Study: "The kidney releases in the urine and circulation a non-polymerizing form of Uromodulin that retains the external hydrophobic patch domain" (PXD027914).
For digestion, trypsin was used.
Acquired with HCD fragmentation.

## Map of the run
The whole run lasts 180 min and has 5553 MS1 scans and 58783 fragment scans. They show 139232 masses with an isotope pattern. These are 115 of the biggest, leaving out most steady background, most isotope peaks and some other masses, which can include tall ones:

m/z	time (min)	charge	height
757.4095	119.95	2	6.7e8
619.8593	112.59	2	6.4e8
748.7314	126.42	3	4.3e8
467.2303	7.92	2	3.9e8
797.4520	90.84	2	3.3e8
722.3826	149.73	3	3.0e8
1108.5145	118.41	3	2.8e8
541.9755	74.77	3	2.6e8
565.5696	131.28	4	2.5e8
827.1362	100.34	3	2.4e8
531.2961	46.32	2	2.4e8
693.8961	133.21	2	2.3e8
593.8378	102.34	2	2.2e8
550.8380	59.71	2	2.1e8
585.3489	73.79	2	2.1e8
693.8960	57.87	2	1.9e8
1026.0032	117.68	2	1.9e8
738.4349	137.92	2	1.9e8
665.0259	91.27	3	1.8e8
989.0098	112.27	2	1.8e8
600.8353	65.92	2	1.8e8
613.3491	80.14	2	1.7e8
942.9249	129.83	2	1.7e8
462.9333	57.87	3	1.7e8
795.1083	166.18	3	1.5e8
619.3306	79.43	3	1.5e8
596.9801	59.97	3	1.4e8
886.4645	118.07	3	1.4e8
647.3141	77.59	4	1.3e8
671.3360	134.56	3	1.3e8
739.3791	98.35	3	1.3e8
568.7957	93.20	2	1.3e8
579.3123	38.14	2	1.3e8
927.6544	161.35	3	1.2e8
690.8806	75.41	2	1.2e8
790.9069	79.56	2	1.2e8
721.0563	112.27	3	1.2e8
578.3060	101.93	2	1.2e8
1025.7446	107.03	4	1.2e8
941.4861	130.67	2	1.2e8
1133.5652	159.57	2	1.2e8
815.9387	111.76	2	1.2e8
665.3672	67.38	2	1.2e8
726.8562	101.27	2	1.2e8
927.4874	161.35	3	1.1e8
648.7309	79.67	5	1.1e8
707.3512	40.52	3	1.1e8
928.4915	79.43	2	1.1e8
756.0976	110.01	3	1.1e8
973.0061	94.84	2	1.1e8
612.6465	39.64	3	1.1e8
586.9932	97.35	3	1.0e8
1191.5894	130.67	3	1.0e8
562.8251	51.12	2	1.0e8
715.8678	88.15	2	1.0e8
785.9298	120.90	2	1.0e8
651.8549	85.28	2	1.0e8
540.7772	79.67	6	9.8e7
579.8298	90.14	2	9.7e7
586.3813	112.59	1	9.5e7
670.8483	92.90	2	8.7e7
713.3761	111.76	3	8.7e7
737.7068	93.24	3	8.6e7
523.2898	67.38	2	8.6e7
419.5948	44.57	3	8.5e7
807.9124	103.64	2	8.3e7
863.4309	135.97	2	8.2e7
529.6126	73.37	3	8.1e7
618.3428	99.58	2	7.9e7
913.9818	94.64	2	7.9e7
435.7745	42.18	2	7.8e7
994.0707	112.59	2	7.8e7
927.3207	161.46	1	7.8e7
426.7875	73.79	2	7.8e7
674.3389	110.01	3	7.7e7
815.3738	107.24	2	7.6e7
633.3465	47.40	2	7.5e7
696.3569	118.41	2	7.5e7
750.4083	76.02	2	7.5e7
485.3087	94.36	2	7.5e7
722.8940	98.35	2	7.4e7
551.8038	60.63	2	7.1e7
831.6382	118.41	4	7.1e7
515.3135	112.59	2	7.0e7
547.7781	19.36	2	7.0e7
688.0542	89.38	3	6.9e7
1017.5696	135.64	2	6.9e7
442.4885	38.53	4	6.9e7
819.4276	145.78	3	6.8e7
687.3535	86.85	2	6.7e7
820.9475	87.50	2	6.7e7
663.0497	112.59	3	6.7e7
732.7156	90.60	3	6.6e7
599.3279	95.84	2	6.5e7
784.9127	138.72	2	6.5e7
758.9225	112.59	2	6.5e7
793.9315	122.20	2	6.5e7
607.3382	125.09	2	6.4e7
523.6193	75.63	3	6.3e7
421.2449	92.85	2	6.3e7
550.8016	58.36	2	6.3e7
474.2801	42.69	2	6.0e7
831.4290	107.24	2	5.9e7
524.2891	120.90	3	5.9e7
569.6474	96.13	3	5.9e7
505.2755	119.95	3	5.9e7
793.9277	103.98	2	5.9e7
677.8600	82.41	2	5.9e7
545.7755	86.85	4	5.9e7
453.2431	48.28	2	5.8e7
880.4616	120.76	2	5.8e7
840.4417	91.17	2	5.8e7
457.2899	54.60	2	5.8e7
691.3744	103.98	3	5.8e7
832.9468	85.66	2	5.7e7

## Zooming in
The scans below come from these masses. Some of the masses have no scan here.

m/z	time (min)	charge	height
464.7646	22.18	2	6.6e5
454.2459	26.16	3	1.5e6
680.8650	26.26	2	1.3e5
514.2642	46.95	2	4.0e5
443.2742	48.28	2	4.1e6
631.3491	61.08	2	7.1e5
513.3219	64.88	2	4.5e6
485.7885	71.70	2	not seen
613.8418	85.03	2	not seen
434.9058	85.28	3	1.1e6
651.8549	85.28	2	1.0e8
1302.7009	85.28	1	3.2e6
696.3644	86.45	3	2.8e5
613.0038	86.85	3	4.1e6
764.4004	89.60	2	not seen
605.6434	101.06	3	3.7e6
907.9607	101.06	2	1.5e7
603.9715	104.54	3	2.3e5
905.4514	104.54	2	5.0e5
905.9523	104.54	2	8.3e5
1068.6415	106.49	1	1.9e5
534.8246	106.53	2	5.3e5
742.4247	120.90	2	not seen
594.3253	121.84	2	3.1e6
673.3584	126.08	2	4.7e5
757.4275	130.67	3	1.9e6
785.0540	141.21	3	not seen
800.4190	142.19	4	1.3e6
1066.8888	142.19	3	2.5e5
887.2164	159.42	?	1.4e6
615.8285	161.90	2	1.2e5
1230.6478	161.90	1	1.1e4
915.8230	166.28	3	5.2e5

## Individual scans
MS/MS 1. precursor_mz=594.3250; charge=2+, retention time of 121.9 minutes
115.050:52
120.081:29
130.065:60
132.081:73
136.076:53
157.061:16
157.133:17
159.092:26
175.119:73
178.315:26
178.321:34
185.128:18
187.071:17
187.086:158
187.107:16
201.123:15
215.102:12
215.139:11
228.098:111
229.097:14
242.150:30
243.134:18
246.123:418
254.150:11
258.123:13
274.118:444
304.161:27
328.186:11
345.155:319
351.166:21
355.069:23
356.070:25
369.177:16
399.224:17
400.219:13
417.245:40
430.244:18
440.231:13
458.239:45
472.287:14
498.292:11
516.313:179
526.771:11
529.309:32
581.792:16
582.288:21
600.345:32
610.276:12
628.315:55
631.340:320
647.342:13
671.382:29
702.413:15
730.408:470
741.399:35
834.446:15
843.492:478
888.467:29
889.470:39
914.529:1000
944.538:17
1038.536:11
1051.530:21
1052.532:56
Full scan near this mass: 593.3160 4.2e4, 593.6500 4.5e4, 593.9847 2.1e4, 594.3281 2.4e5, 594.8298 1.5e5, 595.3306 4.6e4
Best match: SWALVDVLER (near certain)
Assigned peaks: y1 = 175.12; y2 = 304.16; y3 = 417.25; y4 = 516.31; y5 = 631.34; y6 = 730.41; y7 = 843.49; y8 = 914.53; b2 = 274.12; b3 = 345.16; b4 = 458.24; y3-NH3 = 400.22; b4-H2O = 440.23; a2 = 246.12; a4 = 430.24; int AL-CO = 157.13; int AL = 185.13; int VD-CO = 187.11; int VD = 215.10; int LE-CO = 215.14; int LE = 243.13; int WA = 258.12; int LVD = 328.19; int ALVD = 399.22; imm. W = 159.09
Probable co-eluting peptide: EGLSVLQYFISTHGAR (3+), giving b2 = 187.07; y6 = 628.32; y7 = 741.40; y8 = 888.47; y9 = 1051.53

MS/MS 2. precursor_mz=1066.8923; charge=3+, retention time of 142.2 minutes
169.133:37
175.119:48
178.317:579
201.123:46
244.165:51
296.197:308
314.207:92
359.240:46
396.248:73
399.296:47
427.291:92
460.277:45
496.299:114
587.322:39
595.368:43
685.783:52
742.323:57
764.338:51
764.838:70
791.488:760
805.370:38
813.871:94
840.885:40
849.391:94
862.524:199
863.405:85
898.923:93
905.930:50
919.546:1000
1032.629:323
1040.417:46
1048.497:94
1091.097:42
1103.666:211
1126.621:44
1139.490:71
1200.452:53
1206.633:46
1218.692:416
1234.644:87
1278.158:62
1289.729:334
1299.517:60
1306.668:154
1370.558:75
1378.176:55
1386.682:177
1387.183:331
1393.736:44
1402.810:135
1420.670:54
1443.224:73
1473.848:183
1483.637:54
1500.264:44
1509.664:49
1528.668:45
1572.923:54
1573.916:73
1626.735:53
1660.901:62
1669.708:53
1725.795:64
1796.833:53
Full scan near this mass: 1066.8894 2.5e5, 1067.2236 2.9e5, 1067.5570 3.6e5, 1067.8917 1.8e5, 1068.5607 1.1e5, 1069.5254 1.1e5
Best match: VTLLC[Carbamidomethyl]GSGC[Carbamidomethyl]AGAHDQVVALADALGAPVVHALR (near certain)
Assigned peaks: y1 = 175.12; y3 = 359.24; y4 = 496.30; y5 = 595.37; y7 = 791.49; y7++ = 396.25; y8 = 862.52; y9 = 919.55; y9++ = 460.28; y10 = 1032.63; y11 = 1103.67; y12 = 1218.69; y13 = 1289.73; y14 = 1402.81; y15 = 1473.85; y16 = 1572.92; y25++ = 1234.64; y26++ = 1278.16; y27++ = 1306.67; y28++ = 1386.68; y29++ = 1443.22; b2 = 201.12; b3 = 314.21; b4 = 427.29; b5 = 587.32; b15++ = 764.34; b16 = 1626.74; b16++ = 813.87; b17 = 1725.80; b17++ = 863.41; b18 = 1796.83; b18++ = 898.92; b21++ = 1048.50; y28-NH3++ = 1378.18; b3-H2O = 296.20; b15-H2O = 1509.66; a4 = 399.30; b15++ isotope = 764.84; y28++ isotope = 1387.18; y16 isotope = 1573.92

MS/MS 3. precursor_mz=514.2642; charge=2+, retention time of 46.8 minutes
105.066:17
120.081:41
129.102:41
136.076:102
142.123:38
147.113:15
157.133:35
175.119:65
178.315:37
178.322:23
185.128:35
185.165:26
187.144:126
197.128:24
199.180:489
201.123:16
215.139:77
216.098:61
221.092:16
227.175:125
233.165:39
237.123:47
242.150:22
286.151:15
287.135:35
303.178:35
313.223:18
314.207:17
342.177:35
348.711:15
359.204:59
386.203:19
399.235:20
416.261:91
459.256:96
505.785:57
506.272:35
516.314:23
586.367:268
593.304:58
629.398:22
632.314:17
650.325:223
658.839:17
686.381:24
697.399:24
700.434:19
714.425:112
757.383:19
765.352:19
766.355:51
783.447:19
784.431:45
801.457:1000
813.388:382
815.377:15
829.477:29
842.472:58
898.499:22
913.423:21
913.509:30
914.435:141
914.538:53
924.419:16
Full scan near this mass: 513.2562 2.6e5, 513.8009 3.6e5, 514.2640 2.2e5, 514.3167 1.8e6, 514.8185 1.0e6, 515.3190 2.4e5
Best match: ITYGSFPSR (near certain)
Assigned peaks: y1 = 175.12; y3 = 359.20; y4 = 506.27; y5 = 593.30; y6 = 650.33; y7 = 813.39; y8 = 914.44; b2 = 215.14; y3-NH3 = 342.18; y6-H2O = 632.31; b2-H2O = 197.13; a2 = 187.14; imm. F = 120.08; imm. Y = 136.08

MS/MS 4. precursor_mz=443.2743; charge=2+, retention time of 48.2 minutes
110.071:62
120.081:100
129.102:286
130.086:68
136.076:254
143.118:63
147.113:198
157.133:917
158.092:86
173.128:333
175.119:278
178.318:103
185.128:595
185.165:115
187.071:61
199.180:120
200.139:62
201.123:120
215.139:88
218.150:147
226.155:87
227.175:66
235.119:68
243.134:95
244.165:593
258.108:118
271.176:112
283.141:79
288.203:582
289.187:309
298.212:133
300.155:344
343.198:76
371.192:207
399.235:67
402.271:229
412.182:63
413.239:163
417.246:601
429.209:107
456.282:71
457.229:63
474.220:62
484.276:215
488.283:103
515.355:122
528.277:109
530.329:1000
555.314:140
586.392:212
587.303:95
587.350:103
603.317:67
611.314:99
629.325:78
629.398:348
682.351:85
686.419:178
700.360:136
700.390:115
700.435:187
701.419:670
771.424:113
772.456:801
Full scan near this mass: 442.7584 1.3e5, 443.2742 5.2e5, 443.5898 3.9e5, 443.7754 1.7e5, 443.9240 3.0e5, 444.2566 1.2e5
Best match: IADALLAAK (near certain)
Assigned peaks: y1 = 147.11; y2 = 218.15; y3 = 289.19; y4 = 402.27; y5 = 515.36; y6 = 586.39; y7 = 701.42; y8 = 772.46; b2 = 185.13; b3 = 300.16; b4 = 371.19; b5 = 484.28; y1-H2O = 129.10; y1-NH3 = 130.09; y2-H2O = 200.14; y2-NH3 = 201.12; y3-H2O = 271.18; a2 = 157.13; a4 = 343.20; a5 = 456.28; int ADA = 258.11; int ALL = 298.21; int DALL = 413.24
Probable co-eluting peptide: NGKEVTAVIELR (3+), giving y1 = 175.12; y2 = 288.20; y3 = 417.25; b4 = 429.21; b5 = 528.28; y4 = 530.33; b6 = 629.33; y5 = 629.40; b7 = 700.36; y6 = 700.44

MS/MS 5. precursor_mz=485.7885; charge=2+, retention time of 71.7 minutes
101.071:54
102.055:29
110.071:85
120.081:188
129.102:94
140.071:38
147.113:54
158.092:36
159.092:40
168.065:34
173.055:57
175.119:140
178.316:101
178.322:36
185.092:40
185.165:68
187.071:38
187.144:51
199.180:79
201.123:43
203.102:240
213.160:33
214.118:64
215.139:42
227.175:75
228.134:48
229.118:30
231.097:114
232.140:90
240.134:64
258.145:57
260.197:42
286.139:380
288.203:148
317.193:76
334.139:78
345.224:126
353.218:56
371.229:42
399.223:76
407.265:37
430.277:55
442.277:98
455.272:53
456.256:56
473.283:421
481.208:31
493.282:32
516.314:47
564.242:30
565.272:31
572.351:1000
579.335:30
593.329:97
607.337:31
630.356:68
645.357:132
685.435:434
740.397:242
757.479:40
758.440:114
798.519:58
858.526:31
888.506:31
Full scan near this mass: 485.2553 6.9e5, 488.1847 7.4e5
Best match: GDLLVQLGR (near certain)
Assigned peaks: y1 = 175.12; y2 = 232.14; y3 = 345.22; y4 = 473.28; y5 = 572.35; y6 = 685.44; y7 = 798.52; b2 = 173.06; b3 = 286.14; b4 = 399.22; y1-NH3 = 158.09; y4-H2O = 455.27; y4-NH3 = 456.26; a3 = 258.15; a4 = 371.23; int LV-CO = 185.17; int LL-CO = 199.18; int DL-CO = 201.12; int LV = 213.16; int LL = 227.18; int VQ = 228.13; int DL = 229.12; imm. Q = 101.07

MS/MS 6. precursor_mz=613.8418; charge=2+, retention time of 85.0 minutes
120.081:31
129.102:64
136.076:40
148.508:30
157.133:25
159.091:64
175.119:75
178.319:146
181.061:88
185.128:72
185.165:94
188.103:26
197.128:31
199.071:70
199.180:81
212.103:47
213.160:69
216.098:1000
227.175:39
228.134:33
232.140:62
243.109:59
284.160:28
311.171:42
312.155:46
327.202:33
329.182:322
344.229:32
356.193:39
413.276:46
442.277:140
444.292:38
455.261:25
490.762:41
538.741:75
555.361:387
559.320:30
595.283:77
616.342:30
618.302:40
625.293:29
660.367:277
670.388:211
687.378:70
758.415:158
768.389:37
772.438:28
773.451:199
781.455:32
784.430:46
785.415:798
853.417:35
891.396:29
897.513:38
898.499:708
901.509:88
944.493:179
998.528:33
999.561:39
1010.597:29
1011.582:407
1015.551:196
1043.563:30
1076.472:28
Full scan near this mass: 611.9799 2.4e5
Best match: NLVTELDLPGR (toss-up) / ELGEKIDLGPR (long shot)
Assigned peaks, taking the likeliest candidate: y1 = 175.12; y2 = 232.14; y4 = 442.28; b2 = 228.13; b3 = 327.20
Probable co-eluting peptide: VLNQITDLVGR (2+), giving b2 = 213.16; y4 = 444.29; b4 = 455.26; y5 = 559.32; y6 = 660.37; y7 = 773.45; y8 = 901.51; y9 = 1015.55

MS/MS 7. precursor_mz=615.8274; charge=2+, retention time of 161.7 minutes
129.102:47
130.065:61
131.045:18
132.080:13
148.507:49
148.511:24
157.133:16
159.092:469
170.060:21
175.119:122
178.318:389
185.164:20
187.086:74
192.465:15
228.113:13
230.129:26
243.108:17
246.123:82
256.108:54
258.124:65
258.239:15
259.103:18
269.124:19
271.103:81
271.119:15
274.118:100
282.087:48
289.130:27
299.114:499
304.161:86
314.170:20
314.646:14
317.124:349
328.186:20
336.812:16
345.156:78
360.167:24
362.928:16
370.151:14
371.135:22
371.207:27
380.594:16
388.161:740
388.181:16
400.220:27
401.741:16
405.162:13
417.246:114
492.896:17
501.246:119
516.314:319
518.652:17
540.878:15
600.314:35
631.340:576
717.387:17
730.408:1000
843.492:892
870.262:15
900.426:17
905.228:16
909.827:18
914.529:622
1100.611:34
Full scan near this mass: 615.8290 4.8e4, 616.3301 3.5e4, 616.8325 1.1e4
Compared with scan 1, the neutral mass is about 43.00 Da heavier. The peaks in common include that scan's y1, y2, y3, y4, y5, y6, y7 and y8. Moved by the same mass: scan 1's b2 to 317.12, b3 to 388.16, b4 to 501.25.
Best match: [Carbamyl]-SWALVDVLER (very likely)
Assigned peaks: y1 = 175.12; y2 = 304.16; y3 = 417.25; y4 = 516.31; y5 = 631.34; y6 = 730.41; y7 = 843.49; y8 = 914.53; y9 = 1100.61; b1 = 131.05; b2 = 317.12; b3 = 388.16; b4 = 501.25; b5 = 600.31; y3-NH3 = 400.22; b2-H2O = 299.11; b3-H2O = 370.15; a2 = 289.13; a3 = 360.17; int WA-CO = 230.13; int WA = 258.12; int VDV = 314.17; int LVD = 328.19; int WAL = 371.21; imm. W = 159.09

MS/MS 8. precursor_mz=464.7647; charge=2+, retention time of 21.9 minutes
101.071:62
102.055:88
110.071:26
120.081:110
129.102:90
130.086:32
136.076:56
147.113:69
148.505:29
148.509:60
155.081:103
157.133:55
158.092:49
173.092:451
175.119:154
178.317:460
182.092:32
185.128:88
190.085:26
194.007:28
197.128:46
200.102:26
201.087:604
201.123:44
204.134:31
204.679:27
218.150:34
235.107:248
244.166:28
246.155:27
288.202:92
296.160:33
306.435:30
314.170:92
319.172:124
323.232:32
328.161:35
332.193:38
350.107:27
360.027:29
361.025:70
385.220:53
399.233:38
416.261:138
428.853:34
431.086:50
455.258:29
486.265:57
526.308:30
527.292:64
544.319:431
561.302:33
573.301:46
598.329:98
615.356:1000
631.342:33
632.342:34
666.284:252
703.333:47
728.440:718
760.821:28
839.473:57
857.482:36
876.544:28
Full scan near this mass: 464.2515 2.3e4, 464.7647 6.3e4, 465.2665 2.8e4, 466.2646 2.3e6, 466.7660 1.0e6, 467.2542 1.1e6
Best match: AEIAQQLR (very likely) / AELAQQIR (long shot)
Assigned peaks, taking the likeliest candidate: y1 = 175.12; y2 = 288.20; y3 = 416.26; y4 = 544.32; y5 = 615.36; y6 = 728.44; y7 = 857.48; b2 = 201.09; b3 = 314.17; y1-NH3 = 158.09; y3-NH3 = 399.23; y4-H2O = 526.31; y4-NH3 = 527.29; y5-NH3 = 598.33; y7-H2O = 839.47; b3-H2O = 296.16; a2 = 173.09; int IA-CO = 157.13; int IA = 185.13; int AQ = 200.10; int AQQ = 328.16; imm. Q = 101.07; imm. E = 102.06

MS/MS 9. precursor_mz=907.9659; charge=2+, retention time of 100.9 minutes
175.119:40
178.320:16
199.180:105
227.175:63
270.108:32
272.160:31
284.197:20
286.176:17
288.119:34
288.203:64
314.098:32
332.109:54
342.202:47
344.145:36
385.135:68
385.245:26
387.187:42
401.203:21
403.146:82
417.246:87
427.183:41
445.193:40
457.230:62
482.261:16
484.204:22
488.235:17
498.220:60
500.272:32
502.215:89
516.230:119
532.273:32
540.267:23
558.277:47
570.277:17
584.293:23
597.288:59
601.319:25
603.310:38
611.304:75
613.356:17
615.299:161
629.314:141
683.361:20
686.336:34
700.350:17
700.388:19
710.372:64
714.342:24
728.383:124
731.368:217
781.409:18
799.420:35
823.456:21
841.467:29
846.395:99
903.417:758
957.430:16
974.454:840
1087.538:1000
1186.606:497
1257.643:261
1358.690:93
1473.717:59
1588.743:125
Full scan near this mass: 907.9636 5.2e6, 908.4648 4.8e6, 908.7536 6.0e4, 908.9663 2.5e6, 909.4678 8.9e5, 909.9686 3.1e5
Best match: LLDDTAVLAGDQADELR (very likely)
Assigned peaks: y1 = 175.12; y2 = 288.20; y3 = 417.25; y4 = 532.27; y5 = 603.31; y6 = 731.37; y7 = 846.40; y8 = 903.42; y9 = 974.45; y10 = 1087.54; y11 = 1186.61; y12 = 1257.64; y13 = 1358.69; y14 = 1473.72; y15 = 1588.74; b2 = 227.18; b3 = 342.20; b4 = 457.23; b5 = 558.28; b6 = 629.31; b7 = 728.38; b8 = 841.47; y6-NH3 = 714.34; y9-NH3 = 957.43; b5-H2O = 540.27; b6-H2O = 611.30; b7-H2O = 710.37; b8-H2O = 823.46; a2 = 199.18; a6 = 601.32; a7 = 700.39; int DTA-H2O = 270.11; int TAV = 272.16; int AVL = 284.20; int DTA = 288.12; int DDT-H2O = 314.10; int DDT = 332.11; int LDD = 344.15; int TAVL = 385.25; int DTAV = 387.19; int DDTA = 403.15; int LDDT = 445.19

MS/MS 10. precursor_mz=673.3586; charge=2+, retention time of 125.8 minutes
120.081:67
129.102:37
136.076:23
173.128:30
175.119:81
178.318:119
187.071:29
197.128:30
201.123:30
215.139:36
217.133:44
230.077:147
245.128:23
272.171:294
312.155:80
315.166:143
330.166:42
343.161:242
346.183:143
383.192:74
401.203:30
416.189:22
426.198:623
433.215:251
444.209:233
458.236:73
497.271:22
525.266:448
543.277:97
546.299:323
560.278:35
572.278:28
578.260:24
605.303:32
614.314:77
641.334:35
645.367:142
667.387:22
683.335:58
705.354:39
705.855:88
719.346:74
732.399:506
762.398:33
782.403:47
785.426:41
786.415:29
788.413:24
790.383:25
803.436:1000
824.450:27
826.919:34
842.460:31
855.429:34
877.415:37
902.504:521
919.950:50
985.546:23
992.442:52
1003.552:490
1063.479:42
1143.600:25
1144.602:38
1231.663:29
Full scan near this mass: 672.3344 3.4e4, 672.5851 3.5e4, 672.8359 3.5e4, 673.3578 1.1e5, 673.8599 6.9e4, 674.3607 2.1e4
Best match: [Carbamyl]-ADLTVASVLSGNR (very likely)
Assigned peaks: y1 = 175.12; y3 = 346.18; y4 = 433.22; y5 = 546.30; y6 = 645.37; y7 = 732.40; y8 = 803.44; y9 = 902.50; y10 = 1003.55; y12 = 1231.66; b2 = 230.08; b3 = 343.16; b4 = 444.21; b5 = 543.28; b6 = 614.31; y4-NH3 = 416.19; y8-H2O = 785.43; y8-NH3 = 786.42; y10-H2O = 985.55; b4-H2O = 426.20; b5-H2O = 525.27; b7-H2O = 683.34; b8-H2O = 782.40; a3 = 315.17; int TV-CO = 173.13; int LT-H2O = 197.13; int TV = 201.12; int LT = 215.14; int DLT-H2O = 312.16; int DLT = 330.17

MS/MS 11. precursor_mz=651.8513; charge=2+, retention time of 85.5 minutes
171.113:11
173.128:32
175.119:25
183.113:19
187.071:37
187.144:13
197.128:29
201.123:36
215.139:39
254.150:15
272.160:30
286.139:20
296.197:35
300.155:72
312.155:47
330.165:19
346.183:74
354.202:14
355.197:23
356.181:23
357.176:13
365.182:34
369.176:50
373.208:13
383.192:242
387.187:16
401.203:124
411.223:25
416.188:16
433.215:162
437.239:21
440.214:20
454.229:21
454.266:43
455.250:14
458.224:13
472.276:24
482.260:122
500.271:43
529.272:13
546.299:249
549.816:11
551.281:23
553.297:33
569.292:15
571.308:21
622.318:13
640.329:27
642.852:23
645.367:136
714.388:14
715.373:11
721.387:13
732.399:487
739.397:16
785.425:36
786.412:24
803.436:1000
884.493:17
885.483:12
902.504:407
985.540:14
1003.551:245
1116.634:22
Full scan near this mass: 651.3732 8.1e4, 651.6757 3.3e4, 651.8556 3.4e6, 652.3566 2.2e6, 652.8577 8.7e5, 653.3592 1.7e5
Relative to scan 10, the neutral mass is about 43.01 Da lighter. Recurring here: scan 10's y3, y4, y5, y6, y7, y8, y9 and y10. Shifted by that mass: scan 10's b3 to 300.16, b4 to 401.20, b5 to 500.27, b6 to 571.31.
Best match: ADLTVASVLSGNR (very likely)
Assigned peaks: y1 = 175.12; y3 = 346.18; y4 = 433.22; y5 = 546.30; y6 = 645.37; y7 = 732.40; y8 = 803.44; y9 = 902.50; y10 = 1003.55; y11 = 1116.63; b2 = 187.07; b3 = 300.16; b4 = 401.20; b5 = 500.27; b6 = 571.31; y4-NH3 = 416.19; y5-NH3 = 529.27; y7-H2O = 714.39; y7-NH3 = 715.37; y8-H2O = 785.43; y8-NH3 = 786.41; y9-H2O = 884.49; y9-NH3 = 885.48; y10-H2O = 985.54; y11-H2O++ = 549.82; b4-H2O = 383.19; b5-H2O = 482.26; b6-H2O = 553.30; b7-H2O = 640.33; b8-H2O = 739.40; a3 = 272.16; a4 = 373.21; a5 = 472.28; p-H2O++ = 642.85; int VA = 171.11; int TV-CO = 173.13; int TV-H2O = 183.11; int LT-CO = 187.14; int LT-H2O = 197.13; int TV = 201.12; int LT = 215.14; int DLT-H2O = 312.16; int DLT = 330.17

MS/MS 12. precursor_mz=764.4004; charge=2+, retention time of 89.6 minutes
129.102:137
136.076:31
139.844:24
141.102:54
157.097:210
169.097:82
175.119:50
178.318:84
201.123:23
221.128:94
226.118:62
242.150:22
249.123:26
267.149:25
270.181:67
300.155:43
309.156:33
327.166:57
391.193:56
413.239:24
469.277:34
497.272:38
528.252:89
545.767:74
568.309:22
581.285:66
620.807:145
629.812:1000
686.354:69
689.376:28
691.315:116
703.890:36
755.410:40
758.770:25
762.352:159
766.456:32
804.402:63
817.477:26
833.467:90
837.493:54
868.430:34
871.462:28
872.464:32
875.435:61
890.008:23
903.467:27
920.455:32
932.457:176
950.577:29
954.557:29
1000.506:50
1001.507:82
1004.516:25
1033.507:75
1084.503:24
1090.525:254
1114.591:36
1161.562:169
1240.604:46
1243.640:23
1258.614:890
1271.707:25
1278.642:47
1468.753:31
Best match: none found
Part of the spectrum fits: FFNSTTKPGAPAATVDMLAQAR (3+), giving y1 = 175.12; y6 = 689.38; y7 = 804.40; y8 = 903.47; y9 = 1004.52; y12 = 1243.64; y15 = 1468.75

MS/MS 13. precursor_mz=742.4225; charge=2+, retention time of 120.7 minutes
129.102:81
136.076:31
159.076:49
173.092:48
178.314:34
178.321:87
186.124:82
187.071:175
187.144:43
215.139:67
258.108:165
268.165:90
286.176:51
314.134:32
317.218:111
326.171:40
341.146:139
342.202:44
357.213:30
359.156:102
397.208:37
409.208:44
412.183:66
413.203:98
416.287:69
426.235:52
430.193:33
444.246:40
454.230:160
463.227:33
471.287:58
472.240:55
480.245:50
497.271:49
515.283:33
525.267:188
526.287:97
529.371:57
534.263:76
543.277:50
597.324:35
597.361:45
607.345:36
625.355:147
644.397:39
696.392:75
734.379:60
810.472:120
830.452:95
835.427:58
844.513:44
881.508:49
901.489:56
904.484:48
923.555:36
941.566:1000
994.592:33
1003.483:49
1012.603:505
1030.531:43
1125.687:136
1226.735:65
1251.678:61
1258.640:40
Best match: GEATLAPSLDLVGKI (near certain)
Assigned peaks: y3 = 317.22; y4 = 416.29; y5 = 529.37; y6 = 644.40; y8 = 844.51; y9 = 941.57; y9++ = 471.29; y10 = 1012.60; y11 = 1125.69; y12 = 1226.74; b2 = 187.07; b3 = 258.11; b4 = 359.16; b5 = 472.24; b6 = 543.28; y9-H2O = 923.56; y10-H2O = 994.59; b4-H2O = 341.15; b5-H2O = 454.23; b6-H2O = 525.27; a2 = 159.08; a5 = 444.25; a6 = 515.28; int AT = 173.09; int GK = 186.12; int TL-CO = 187.14; int TL = 215.14; int ATL-H2O = 268.17; int ATL = 286.18; int LDL = 342.20; int ATLA = 357.21; int PSLD = 413.20; int PSLDL = 526.29; int PSLDLV = 625.36

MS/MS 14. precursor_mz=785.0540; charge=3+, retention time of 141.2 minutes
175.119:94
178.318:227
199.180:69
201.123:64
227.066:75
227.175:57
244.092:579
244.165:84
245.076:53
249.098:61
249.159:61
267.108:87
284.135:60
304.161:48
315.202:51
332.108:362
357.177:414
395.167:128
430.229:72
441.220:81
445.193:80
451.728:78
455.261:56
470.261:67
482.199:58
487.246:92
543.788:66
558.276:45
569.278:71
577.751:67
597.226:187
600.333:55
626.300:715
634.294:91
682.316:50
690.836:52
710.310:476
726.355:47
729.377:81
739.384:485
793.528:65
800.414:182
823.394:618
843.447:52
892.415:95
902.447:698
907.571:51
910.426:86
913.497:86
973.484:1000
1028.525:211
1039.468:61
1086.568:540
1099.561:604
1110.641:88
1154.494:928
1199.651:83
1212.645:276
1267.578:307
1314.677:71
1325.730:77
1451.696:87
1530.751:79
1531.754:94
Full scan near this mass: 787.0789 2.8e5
Best match: [Acetyl]-SHQSDLISEDILAYLGQHER (near certain)
Assigned peaks: y1 = 175.12; y2 = 304.16; y3 = 441.22; y4 = 569.28; y5 = 626.30; y6 = 739.38; y7 = 902.45; y7++ = 451.73; y8 = 973.48; y8++ = 487.25; y9 = 1086.57; y9++ = 543.79; y10 = 1199.65; y10++ = 600.33; y11 = 1314.68; y13 = 1530.75; b2 = 267.11; b3 = 395.17; b4 = 482.20; b5 = 597.23; b6 = 710.31; b7 = 823.39; b8 = 910.43; b9 = 1039.47; b10 = 1154.49; b10++ = 577.75; b11 = 1267.58; b11++ = 634.29; b12++ = 690.84; b13 = 1451.70; b13++ = 726.36; b2-H2O = 249.10; b8-H2O = 892.42; b12-NH3++ = 682.32; int LI-CO = 199.18; int IS = 201.12; int ED-H2O = 227.07; int LI = 227.18; int ED = 245.08; int SED = 332.11; int ISED = 445.19; y13 isotope = 1531.75

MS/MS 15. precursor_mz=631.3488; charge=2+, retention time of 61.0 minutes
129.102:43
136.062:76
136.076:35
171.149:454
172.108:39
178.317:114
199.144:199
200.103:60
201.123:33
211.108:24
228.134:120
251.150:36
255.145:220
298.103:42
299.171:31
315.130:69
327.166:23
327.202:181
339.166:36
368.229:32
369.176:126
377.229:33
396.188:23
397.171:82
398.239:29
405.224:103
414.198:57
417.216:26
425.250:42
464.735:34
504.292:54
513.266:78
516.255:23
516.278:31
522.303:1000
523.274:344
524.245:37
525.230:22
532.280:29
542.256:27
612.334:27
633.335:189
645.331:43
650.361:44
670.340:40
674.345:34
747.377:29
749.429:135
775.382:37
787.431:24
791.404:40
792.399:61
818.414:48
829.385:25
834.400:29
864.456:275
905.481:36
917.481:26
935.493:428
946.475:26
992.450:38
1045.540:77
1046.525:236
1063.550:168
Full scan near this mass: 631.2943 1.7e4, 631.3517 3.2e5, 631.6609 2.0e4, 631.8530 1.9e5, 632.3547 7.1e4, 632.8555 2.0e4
Best match: VVQADVQPGLHV (near certain)
Assigned peaks: y2 = 255.15; y3 = 368.23; y4 = 425.25; y5 = 522.30; y6 = 650.36; y7 = 749.43; y8 = 864.46; y9 = 935.49; y10 = 1063.55; y10++ = 532.28; b2 = 199.14; b3 = 327.20; b4 = 398.24; b5 = 513.27; b6 = 612.33; y6-NH3 = 633.34; y9-H2O = 917.48; y10-H2O = 1045.54; y10-NH3 = 1046.53; y10-H2O++ = 523.27; a2 = 171.15; int QA-CO = 172.11; int QA = 200.10; int VQ = 228.13; int LH = 251.15; int VQA = 299.17; int QAD = 315.13; int PGLH = 405.22; int VQAD = 414.20

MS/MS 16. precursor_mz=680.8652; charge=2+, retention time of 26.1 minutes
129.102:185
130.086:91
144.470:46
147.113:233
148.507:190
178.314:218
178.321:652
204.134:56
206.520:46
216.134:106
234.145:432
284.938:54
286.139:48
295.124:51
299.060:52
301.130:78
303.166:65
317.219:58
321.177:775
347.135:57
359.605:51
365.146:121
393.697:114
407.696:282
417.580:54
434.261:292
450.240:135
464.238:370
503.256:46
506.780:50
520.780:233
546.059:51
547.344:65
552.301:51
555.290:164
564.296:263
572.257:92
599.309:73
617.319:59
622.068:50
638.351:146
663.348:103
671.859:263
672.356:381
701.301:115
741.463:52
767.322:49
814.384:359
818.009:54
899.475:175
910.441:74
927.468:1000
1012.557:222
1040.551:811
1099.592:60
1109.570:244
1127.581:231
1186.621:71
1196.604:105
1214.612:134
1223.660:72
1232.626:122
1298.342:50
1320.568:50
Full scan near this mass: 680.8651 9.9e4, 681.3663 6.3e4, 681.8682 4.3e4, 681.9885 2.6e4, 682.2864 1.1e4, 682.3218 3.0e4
Best match: HYRDELIISSK (near certain)
Assigned peaks: y1 = 147.11; y2 = 234.15; y3 = 321.18; y4 = 434.26; y5 = 547.34; y10 = 1223.66; b2 = 301.13; b4 = 572.26; b5 = 701.30; b6 = 814.38; b6++ = 407.70; b7 = 927.47; b7++ = 464.24; b8 = 1040.55; b8++ = 520.78; b9 = 1127.58; b9++ = 564.30; b10 = 1214.61; y1-H2O = 129.10; y1-NH3 = 130.09; y2-H2O = 216.13; y3-H2O = 303.17; b7-NH3 = 910.44; b9-H2O = 1109.57; b9-H2O++ = 555.29; b10-H2O = 1196.60; a7 = 899.48; a8 = 1012.56; a9 = 1099.59; a10 = 1186.62; p-H2O++ = 671.86; p-NH3++ = 672.36

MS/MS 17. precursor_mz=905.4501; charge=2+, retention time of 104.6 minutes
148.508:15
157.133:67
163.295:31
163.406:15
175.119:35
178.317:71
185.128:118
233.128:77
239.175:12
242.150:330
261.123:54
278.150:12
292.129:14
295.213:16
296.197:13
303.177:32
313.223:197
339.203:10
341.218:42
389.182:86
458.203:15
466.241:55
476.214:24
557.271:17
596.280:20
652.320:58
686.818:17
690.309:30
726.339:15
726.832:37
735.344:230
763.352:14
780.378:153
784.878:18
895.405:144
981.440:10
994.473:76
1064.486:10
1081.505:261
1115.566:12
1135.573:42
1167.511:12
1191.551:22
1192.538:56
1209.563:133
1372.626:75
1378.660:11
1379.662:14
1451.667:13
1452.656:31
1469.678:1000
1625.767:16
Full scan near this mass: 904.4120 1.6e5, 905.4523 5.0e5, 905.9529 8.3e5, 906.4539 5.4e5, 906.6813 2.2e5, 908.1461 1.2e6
Best match: ALGVPYQSVDQWYQR (near certain)
Assigned peaks: y1 = 175.12; y2 = 303.18; y3 = 466.24; y4 = 652.32; y5 = 780.38; y6 = 895.41; y7 = 994.47; y8 = 1081.51; y9 = 1209.56; y10 = 1372.63; y10++ = 686.82; y11 = 1469.68; y11++ = 735.34; y12++ = 784.88; y13 = 1625.77; b2 = 185.13; b3 = 242.15; b4 = 341.22; y5-NH3 = 763.35; y8-NH3 = 1064.49; y9-H2O = 1191.55; y9-NH3 = 1192.54; y9-H2O++ = 596.28; y11-H2O = 1451.67; y11-NH3 = 1452.66; y11-H2O++ = 726.34; y11-NH3++ = 726.83; a2 = 157.13; a4 = 313.22; int PY-CO = 233.13; int PY = 261.12; int YQ = 292.13; int PYQ = 389.18; int PYQS = 476.21; int PYQSVD = 690.31

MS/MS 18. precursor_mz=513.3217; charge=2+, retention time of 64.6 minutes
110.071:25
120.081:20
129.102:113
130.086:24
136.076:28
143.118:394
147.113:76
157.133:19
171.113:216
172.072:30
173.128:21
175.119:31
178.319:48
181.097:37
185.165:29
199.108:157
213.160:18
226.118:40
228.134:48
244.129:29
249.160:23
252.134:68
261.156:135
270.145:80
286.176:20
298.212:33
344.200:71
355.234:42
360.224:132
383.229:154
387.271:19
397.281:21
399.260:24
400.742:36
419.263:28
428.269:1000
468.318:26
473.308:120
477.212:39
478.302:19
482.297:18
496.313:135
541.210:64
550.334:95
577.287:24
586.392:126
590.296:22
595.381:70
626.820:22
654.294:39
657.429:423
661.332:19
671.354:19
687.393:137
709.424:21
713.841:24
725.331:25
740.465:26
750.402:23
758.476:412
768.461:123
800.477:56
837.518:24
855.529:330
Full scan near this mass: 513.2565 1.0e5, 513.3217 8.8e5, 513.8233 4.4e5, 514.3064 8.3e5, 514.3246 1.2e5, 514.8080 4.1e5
Best match: GIPTALIVNK (near certain)
Assigned peaks: y1 = 147.11; y2 = 261.16; y3 = 360.22; y4 = 473.31; y5 = 586.39; y6 = 657.43; y7 = 758.48; y8 = 855.53; y8++ = 428.27; b2 = 171.11; y1-H2O = 129.10; y1-NH3 = 130.09; y2-NH3 = 244.13; y7-H2O = 740.47; y8-H2O = 837.52; y8-H2O++ = 419.26; a2 = 143.12; int PT-H2O = 181.10; int IV-CO = 185.17; int PT = 199.11; int IV = 213.16; int PTA-H2O = 252.13; int PTA = 270.15; int TAL = 286.18; int ALI = 298.21; int IPTA = 383.23; int ALIV = 397.28; int TALI = 399.26; int PTALI = 496.31; int PTALIV = 595.38

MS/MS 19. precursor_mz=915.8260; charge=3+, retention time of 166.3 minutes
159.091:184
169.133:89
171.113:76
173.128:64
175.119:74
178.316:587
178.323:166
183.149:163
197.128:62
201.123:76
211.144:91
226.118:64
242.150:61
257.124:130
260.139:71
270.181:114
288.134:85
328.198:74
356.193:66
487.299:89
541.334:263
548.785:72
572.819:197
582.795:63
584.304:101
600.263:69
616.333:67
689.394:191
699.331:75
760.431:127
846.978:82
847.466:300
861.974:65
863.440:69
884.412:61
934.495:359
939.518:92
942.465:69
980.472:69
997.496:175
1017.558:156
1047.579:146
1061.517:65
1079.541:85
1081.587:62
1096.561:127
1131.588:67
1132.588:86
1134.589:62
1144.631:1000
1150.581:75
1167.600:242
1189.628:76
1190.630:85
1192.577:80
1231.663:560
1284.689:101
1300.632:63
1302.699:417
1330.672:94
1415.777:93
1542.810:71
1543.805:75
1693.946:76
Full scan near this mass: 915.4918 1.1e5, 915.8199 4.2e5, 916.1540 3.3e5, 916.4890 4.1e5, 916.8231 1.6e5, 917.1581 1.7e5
Best match: AANVDEVANLVAYIASPLSSATTGAALR (very likely)
Assigned peaks: y1 = 175.12; y5 = 487.30; y7 = 689.39; y8 = 760.43; y9 = 847.47; y10 = 934.50; y11 = 1047.58; y12 = 1144.63; y12++ = 572.82; y13 = 1231.66; y13++ = 616.33; y14 = 1302.70; y15 = 1415.78; b3 = 257.12; b4 = 356.19; b6 = 600.26; b7 = 699.33; b9 = 884.41; b10 = 997.50; b11 = 1096.56; b12 = 1167.60; b13 = 1330.67; y14-H2O = 1284.69; b10-NH3 = 980.47; b11-NH3 = 1079.54; b12-NH3 = 1150.58; a4 = 328.20; int VA = 171.11; int LS-CO = 173.13; int PL-CO = 183.15; int LS = 201.12; int PL = 211.14

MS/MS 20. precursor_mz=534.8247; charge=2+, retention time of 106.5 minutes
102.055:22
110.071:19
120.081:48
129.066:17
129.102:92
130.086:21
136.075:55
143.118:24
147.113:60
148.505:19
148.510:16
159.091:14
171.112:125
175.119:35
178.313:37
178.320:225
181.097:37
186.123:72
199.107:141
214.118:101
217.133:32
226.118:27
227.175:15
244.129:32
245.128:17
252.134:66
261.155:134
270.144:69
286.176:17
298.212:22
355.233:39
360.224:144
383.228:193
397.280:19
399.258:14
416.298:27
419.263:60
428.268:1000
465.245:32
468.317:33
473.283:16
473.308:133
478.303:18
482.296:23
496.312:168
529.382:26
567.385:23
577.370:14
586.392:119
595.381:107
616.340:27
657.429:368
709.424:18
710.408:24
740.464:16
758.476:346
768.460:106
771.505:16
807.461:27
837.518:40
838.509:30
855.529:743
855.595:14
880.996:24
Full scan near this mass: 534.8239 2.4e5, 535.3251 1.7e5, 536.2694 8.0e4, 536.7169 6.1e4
Compared with scan 18, the neutral mass is about 43.01 Da heavier. Recurring here: scan 18's y2, y3, y4, y5, y6, y7, y8 and y8++. Moved by the same mass: scan 18's b2 to 214.12.
Best match: [Carbamyl]-GIPTALIVNK (very likely)
Assigned peaks: y1 = 147.11; y2 = 261.16; y3 = 360.22; y4 = 473.31; y5 = 586.39; y6 = 657.43; y7 = 758.48; y8 = 855.53; y8++ = 428.27; b2 = 214.12; b7 = 709.42; y1-H2O = 129.10; y1-NH3 = 130.09; y2-NH3 = 244.13; y7-H2O = 740.46; y8-H2O = 837.52; y8-NH3 = 838.51; y8-H2O++ = 419.26; b5-H2O = 465.25; a2 = 186.12; int PT-CO = 171.11; int PT-H2O = 181.10; int PT = 199.11; int LI = 227.18; int PTA-H2O = 252.13; int PTA = 270.14; int TAL = 286.18; int ALI = 298.21; int IPTA = 383.23; int ALIV = 397.28; int TALI = 399.26; int PTALI = 496.31; int PTALIV = 595.38

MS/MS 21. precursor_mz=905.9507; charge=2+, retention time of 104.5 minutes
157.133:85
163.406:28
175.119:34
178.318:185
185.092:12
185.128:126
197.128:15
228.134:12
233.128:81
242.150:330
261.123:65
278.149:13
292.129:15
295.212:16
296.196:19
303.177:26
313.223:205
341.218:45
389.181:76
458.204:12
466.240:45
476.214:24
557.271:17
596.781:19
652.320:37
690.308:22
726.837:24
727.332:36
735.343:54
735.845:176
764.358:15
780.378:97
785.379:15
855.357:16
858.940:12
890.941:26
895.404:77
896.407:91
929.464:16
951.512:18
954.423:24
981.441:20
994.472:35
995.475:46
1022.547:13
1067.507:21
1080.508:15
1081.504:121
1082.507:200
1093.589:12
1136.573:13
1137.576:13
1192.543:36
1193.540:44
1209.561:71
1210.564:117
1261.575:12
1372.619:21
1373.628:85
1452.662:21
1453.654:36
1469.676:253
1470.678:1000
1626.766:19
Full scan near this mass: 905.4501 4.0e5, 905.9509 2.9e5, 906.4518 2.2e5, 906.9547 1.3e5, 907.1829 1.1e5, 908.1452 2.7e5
Best match: ALGVPYQSVDQWYQR with an M+1 precursor (near certain)
Assigned peaks: y1 = 175.12; y2 = 303.18; y3 = 466.24; y4 = 652.32; y5 = 780.38; y6 = 895.40; y7 = 994.47; y8 = 1081.50; y9 = 1209.56; y10 = 1372.62; y11 = 1469.68; y11++ = 735.34; b2 = 185.13; b3 = 242.15; b4 = 341.22; y9-NH3 = 1192.54; y11-NH3 = 1452.66; y11-NH3++ = 726.84; a2 = 157.13; a4 = 313.22; int PYQ = 389.18; int PYQS = 476.21; int PYQSVD = 690.31; y11-NH3++ isotope = 727.33; y11++ isotope = 735.85; y6 isotope = 896.41; y7 isotope = 995.48; y8 isotope = 1082.51; y9-NH3 isotope = 1193.54; y9 isotope = 1210.56; y10 isotope = 1373.63; y11-NH3 isotope = 1453.65; y11 isotope = 1470.68

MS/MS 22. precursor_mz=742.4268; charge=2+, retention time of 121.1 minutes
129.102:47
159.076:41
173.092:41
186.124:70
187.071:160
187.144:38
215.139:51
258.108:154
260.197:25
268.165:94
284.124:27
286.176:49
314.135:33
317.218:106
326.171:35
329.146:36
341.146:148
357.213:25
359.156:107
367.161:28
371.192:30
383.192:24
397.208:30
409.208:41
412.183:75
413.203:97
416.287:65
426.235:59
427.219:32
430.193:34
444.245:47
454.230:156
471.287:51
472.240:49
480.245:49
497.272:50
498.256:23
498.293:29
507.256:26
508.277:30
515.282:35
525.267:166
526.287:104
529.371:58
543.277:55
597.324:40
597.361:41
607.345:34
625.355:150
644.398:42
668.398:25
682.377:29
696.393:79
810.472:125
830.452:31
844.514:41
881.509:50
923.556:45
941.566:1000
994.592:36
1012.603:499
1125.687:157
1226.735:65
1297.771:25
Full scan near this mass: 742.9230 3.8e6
Same precursor as scan 13 and at about the same time. The peaks in common include scan 13's y5, y6, y8, y9, y9++, y10, y11 and y12.
Best match: GEATLAPSLDLVGKI (very likely)
Assigned peaks: y2 = 260.20; y3 = 317.22; y4 = 416.29; y5 = 529.37; y6 = 644.40; y8 = 844.51; y9 = 941.57; y9++ = 471.29; y10 = 1012.60; y11 = 1125.69; y12 = 1226.74; y13 = 1297.77; b2 = 187.07; b3 = 258.11; b4 = 359.16; b5 = 472.24; b6 = 543.28; y9-H2O = 923.56; y10-H2O = 994.59; y10-NH3++ = 498.29; b4-H2O = 341.15; b5-H2O = 454.23; b6-H2O = 525.27; a2 = 159.08; a5 = 444.25; a6 = 515.28; int AT = 173.09; int GK = 186.12; int TL-CO = 187.14; int TL = 215.14; int ATL-H2O = 268.17; int ATL = 286.18; int ATLA = 357.21; int PSLD = 413.20; int PSLDL = 526.29; int PSLDLV = 625.36

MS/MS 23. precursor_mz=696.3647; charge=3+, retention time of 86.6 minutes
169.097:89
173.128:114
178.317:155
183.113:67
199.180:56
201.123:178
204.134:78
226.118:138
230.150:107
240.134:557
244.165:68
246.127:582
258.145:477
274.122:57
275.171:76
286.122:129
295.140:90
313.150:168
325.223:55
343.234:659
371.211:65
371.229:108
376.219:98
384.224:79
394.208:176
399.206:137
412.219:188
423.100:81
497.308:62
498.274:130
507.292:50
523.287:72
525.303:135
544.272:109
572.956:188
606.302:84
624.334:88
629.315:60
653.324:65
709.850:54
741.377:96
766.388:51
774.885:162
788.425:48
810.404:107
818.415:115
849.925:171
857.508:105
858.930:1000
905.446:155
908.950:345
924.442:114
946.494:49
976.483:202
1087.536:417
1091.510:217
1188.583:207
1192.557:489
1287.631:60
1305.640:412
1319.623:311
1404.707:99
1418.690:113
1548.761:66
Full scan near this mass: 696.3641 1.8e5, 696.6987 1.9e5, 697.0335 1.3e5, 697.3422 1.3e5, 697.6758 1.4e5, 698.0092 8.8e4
Best match: ISGIPAGSVLTDASGHTFTAGK (near certain)
Assigned peaks: y2 = 204.13; y3 = 275.17; y4 = 376.22; y5 = 523.29; y6 = 624.33; y8 = 818.42; y9 = 905.45; y10 = 976.48; y11 = 1091.51; y12 = 1192.56; y13 = 1305.64; y13++ = 653.32; y14 = 1404.71; y16 = 1548.76; y16++ = 774.89; y17++ = 810.40; y18++ = 858.93; b2 = 201.12; b3 = 258.15; b4 = 371.23; y13-H2O = 1287.63; y18-H2O++ = 849.93; b2-H2O = 183.11; b3-H2O = 240.13; a2 = 173.13; a3 = 230.15; a4 = 343.23; int PA = 169.10; int PAG = 226.12; int PAGS = 313.15; int PAGSV = 412.22; int PAGSVL = 525.30

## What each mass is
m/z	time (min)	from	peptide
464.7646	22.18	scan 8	AEIAQQLR
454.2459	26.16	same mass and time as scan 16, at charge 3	HYRDELIISSK
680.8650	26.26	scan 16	HYRDELIISSK
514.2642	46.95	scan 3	ITYGSFPSR
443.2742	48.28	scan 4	IADALLAAK
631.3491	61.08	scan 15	VVQADVQPGLHV
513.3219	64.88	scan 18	GIPTALIVNK
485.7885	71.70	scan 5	GDLLVQLGR
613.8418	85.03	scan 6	NLVTELDLPGR (uncertain)
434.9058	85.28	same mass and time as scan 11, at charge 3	ADLTVASVLSGNR
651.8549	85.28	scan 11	ADLTVASVLSGNR
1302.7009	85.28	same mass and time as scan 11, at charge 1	ADLTVASVLSGNR
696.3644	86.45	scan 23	ISGIPAGSVLTDASGHTFTAGK
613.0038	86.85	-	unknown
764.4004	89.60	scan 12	unknown
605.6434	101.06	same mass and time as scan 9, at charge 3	LLDDTAVLAGDQADELR
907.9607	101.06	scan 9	LLDDTAVLAGDQADELR
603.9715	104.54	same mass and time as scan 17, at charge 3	ALGVPYQSVDQWYQR
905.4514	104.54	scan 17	ALGVPYQSVDQWYQR
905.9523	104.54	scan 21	ALGVPYQSVDQWYQR with an M+1 precursor
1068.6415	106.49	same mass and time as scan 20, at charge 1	[Carbamyl]-GIPTALIVNK
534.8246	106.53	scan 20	[Carbamyl]-GIPTALIVNK
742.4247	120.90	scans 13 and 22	GEATLAPSLDLVGKI
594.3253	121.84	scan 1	SWALVDVLER
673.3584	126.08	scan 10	[Carbamyl]-ADLTVASVLSGNR
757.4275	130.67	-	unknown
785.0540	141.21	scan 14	[Acetyl]-SHQSDLISEDILAYLGQHER
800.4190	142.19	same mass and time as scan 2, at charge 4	VTLLC[Carbamidomethyl]GSGC[Carbamidomethyl]AGAHDQVVALADALGAPVVHALR
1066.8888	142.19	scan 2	VTLLC[Carbamidomethyl]GSGC[Carbamidomethyl]AGAHDQVVALADALGAPVVHALR
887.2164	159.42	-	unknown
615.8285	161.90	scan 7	[Carbamyl]-SWALVDVLER
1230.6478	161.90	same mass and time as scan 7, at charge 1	[Carbamyl]-SWALVDVLER
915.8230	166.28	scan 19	AANVDEVANLVAYIASPLSSATTGAALR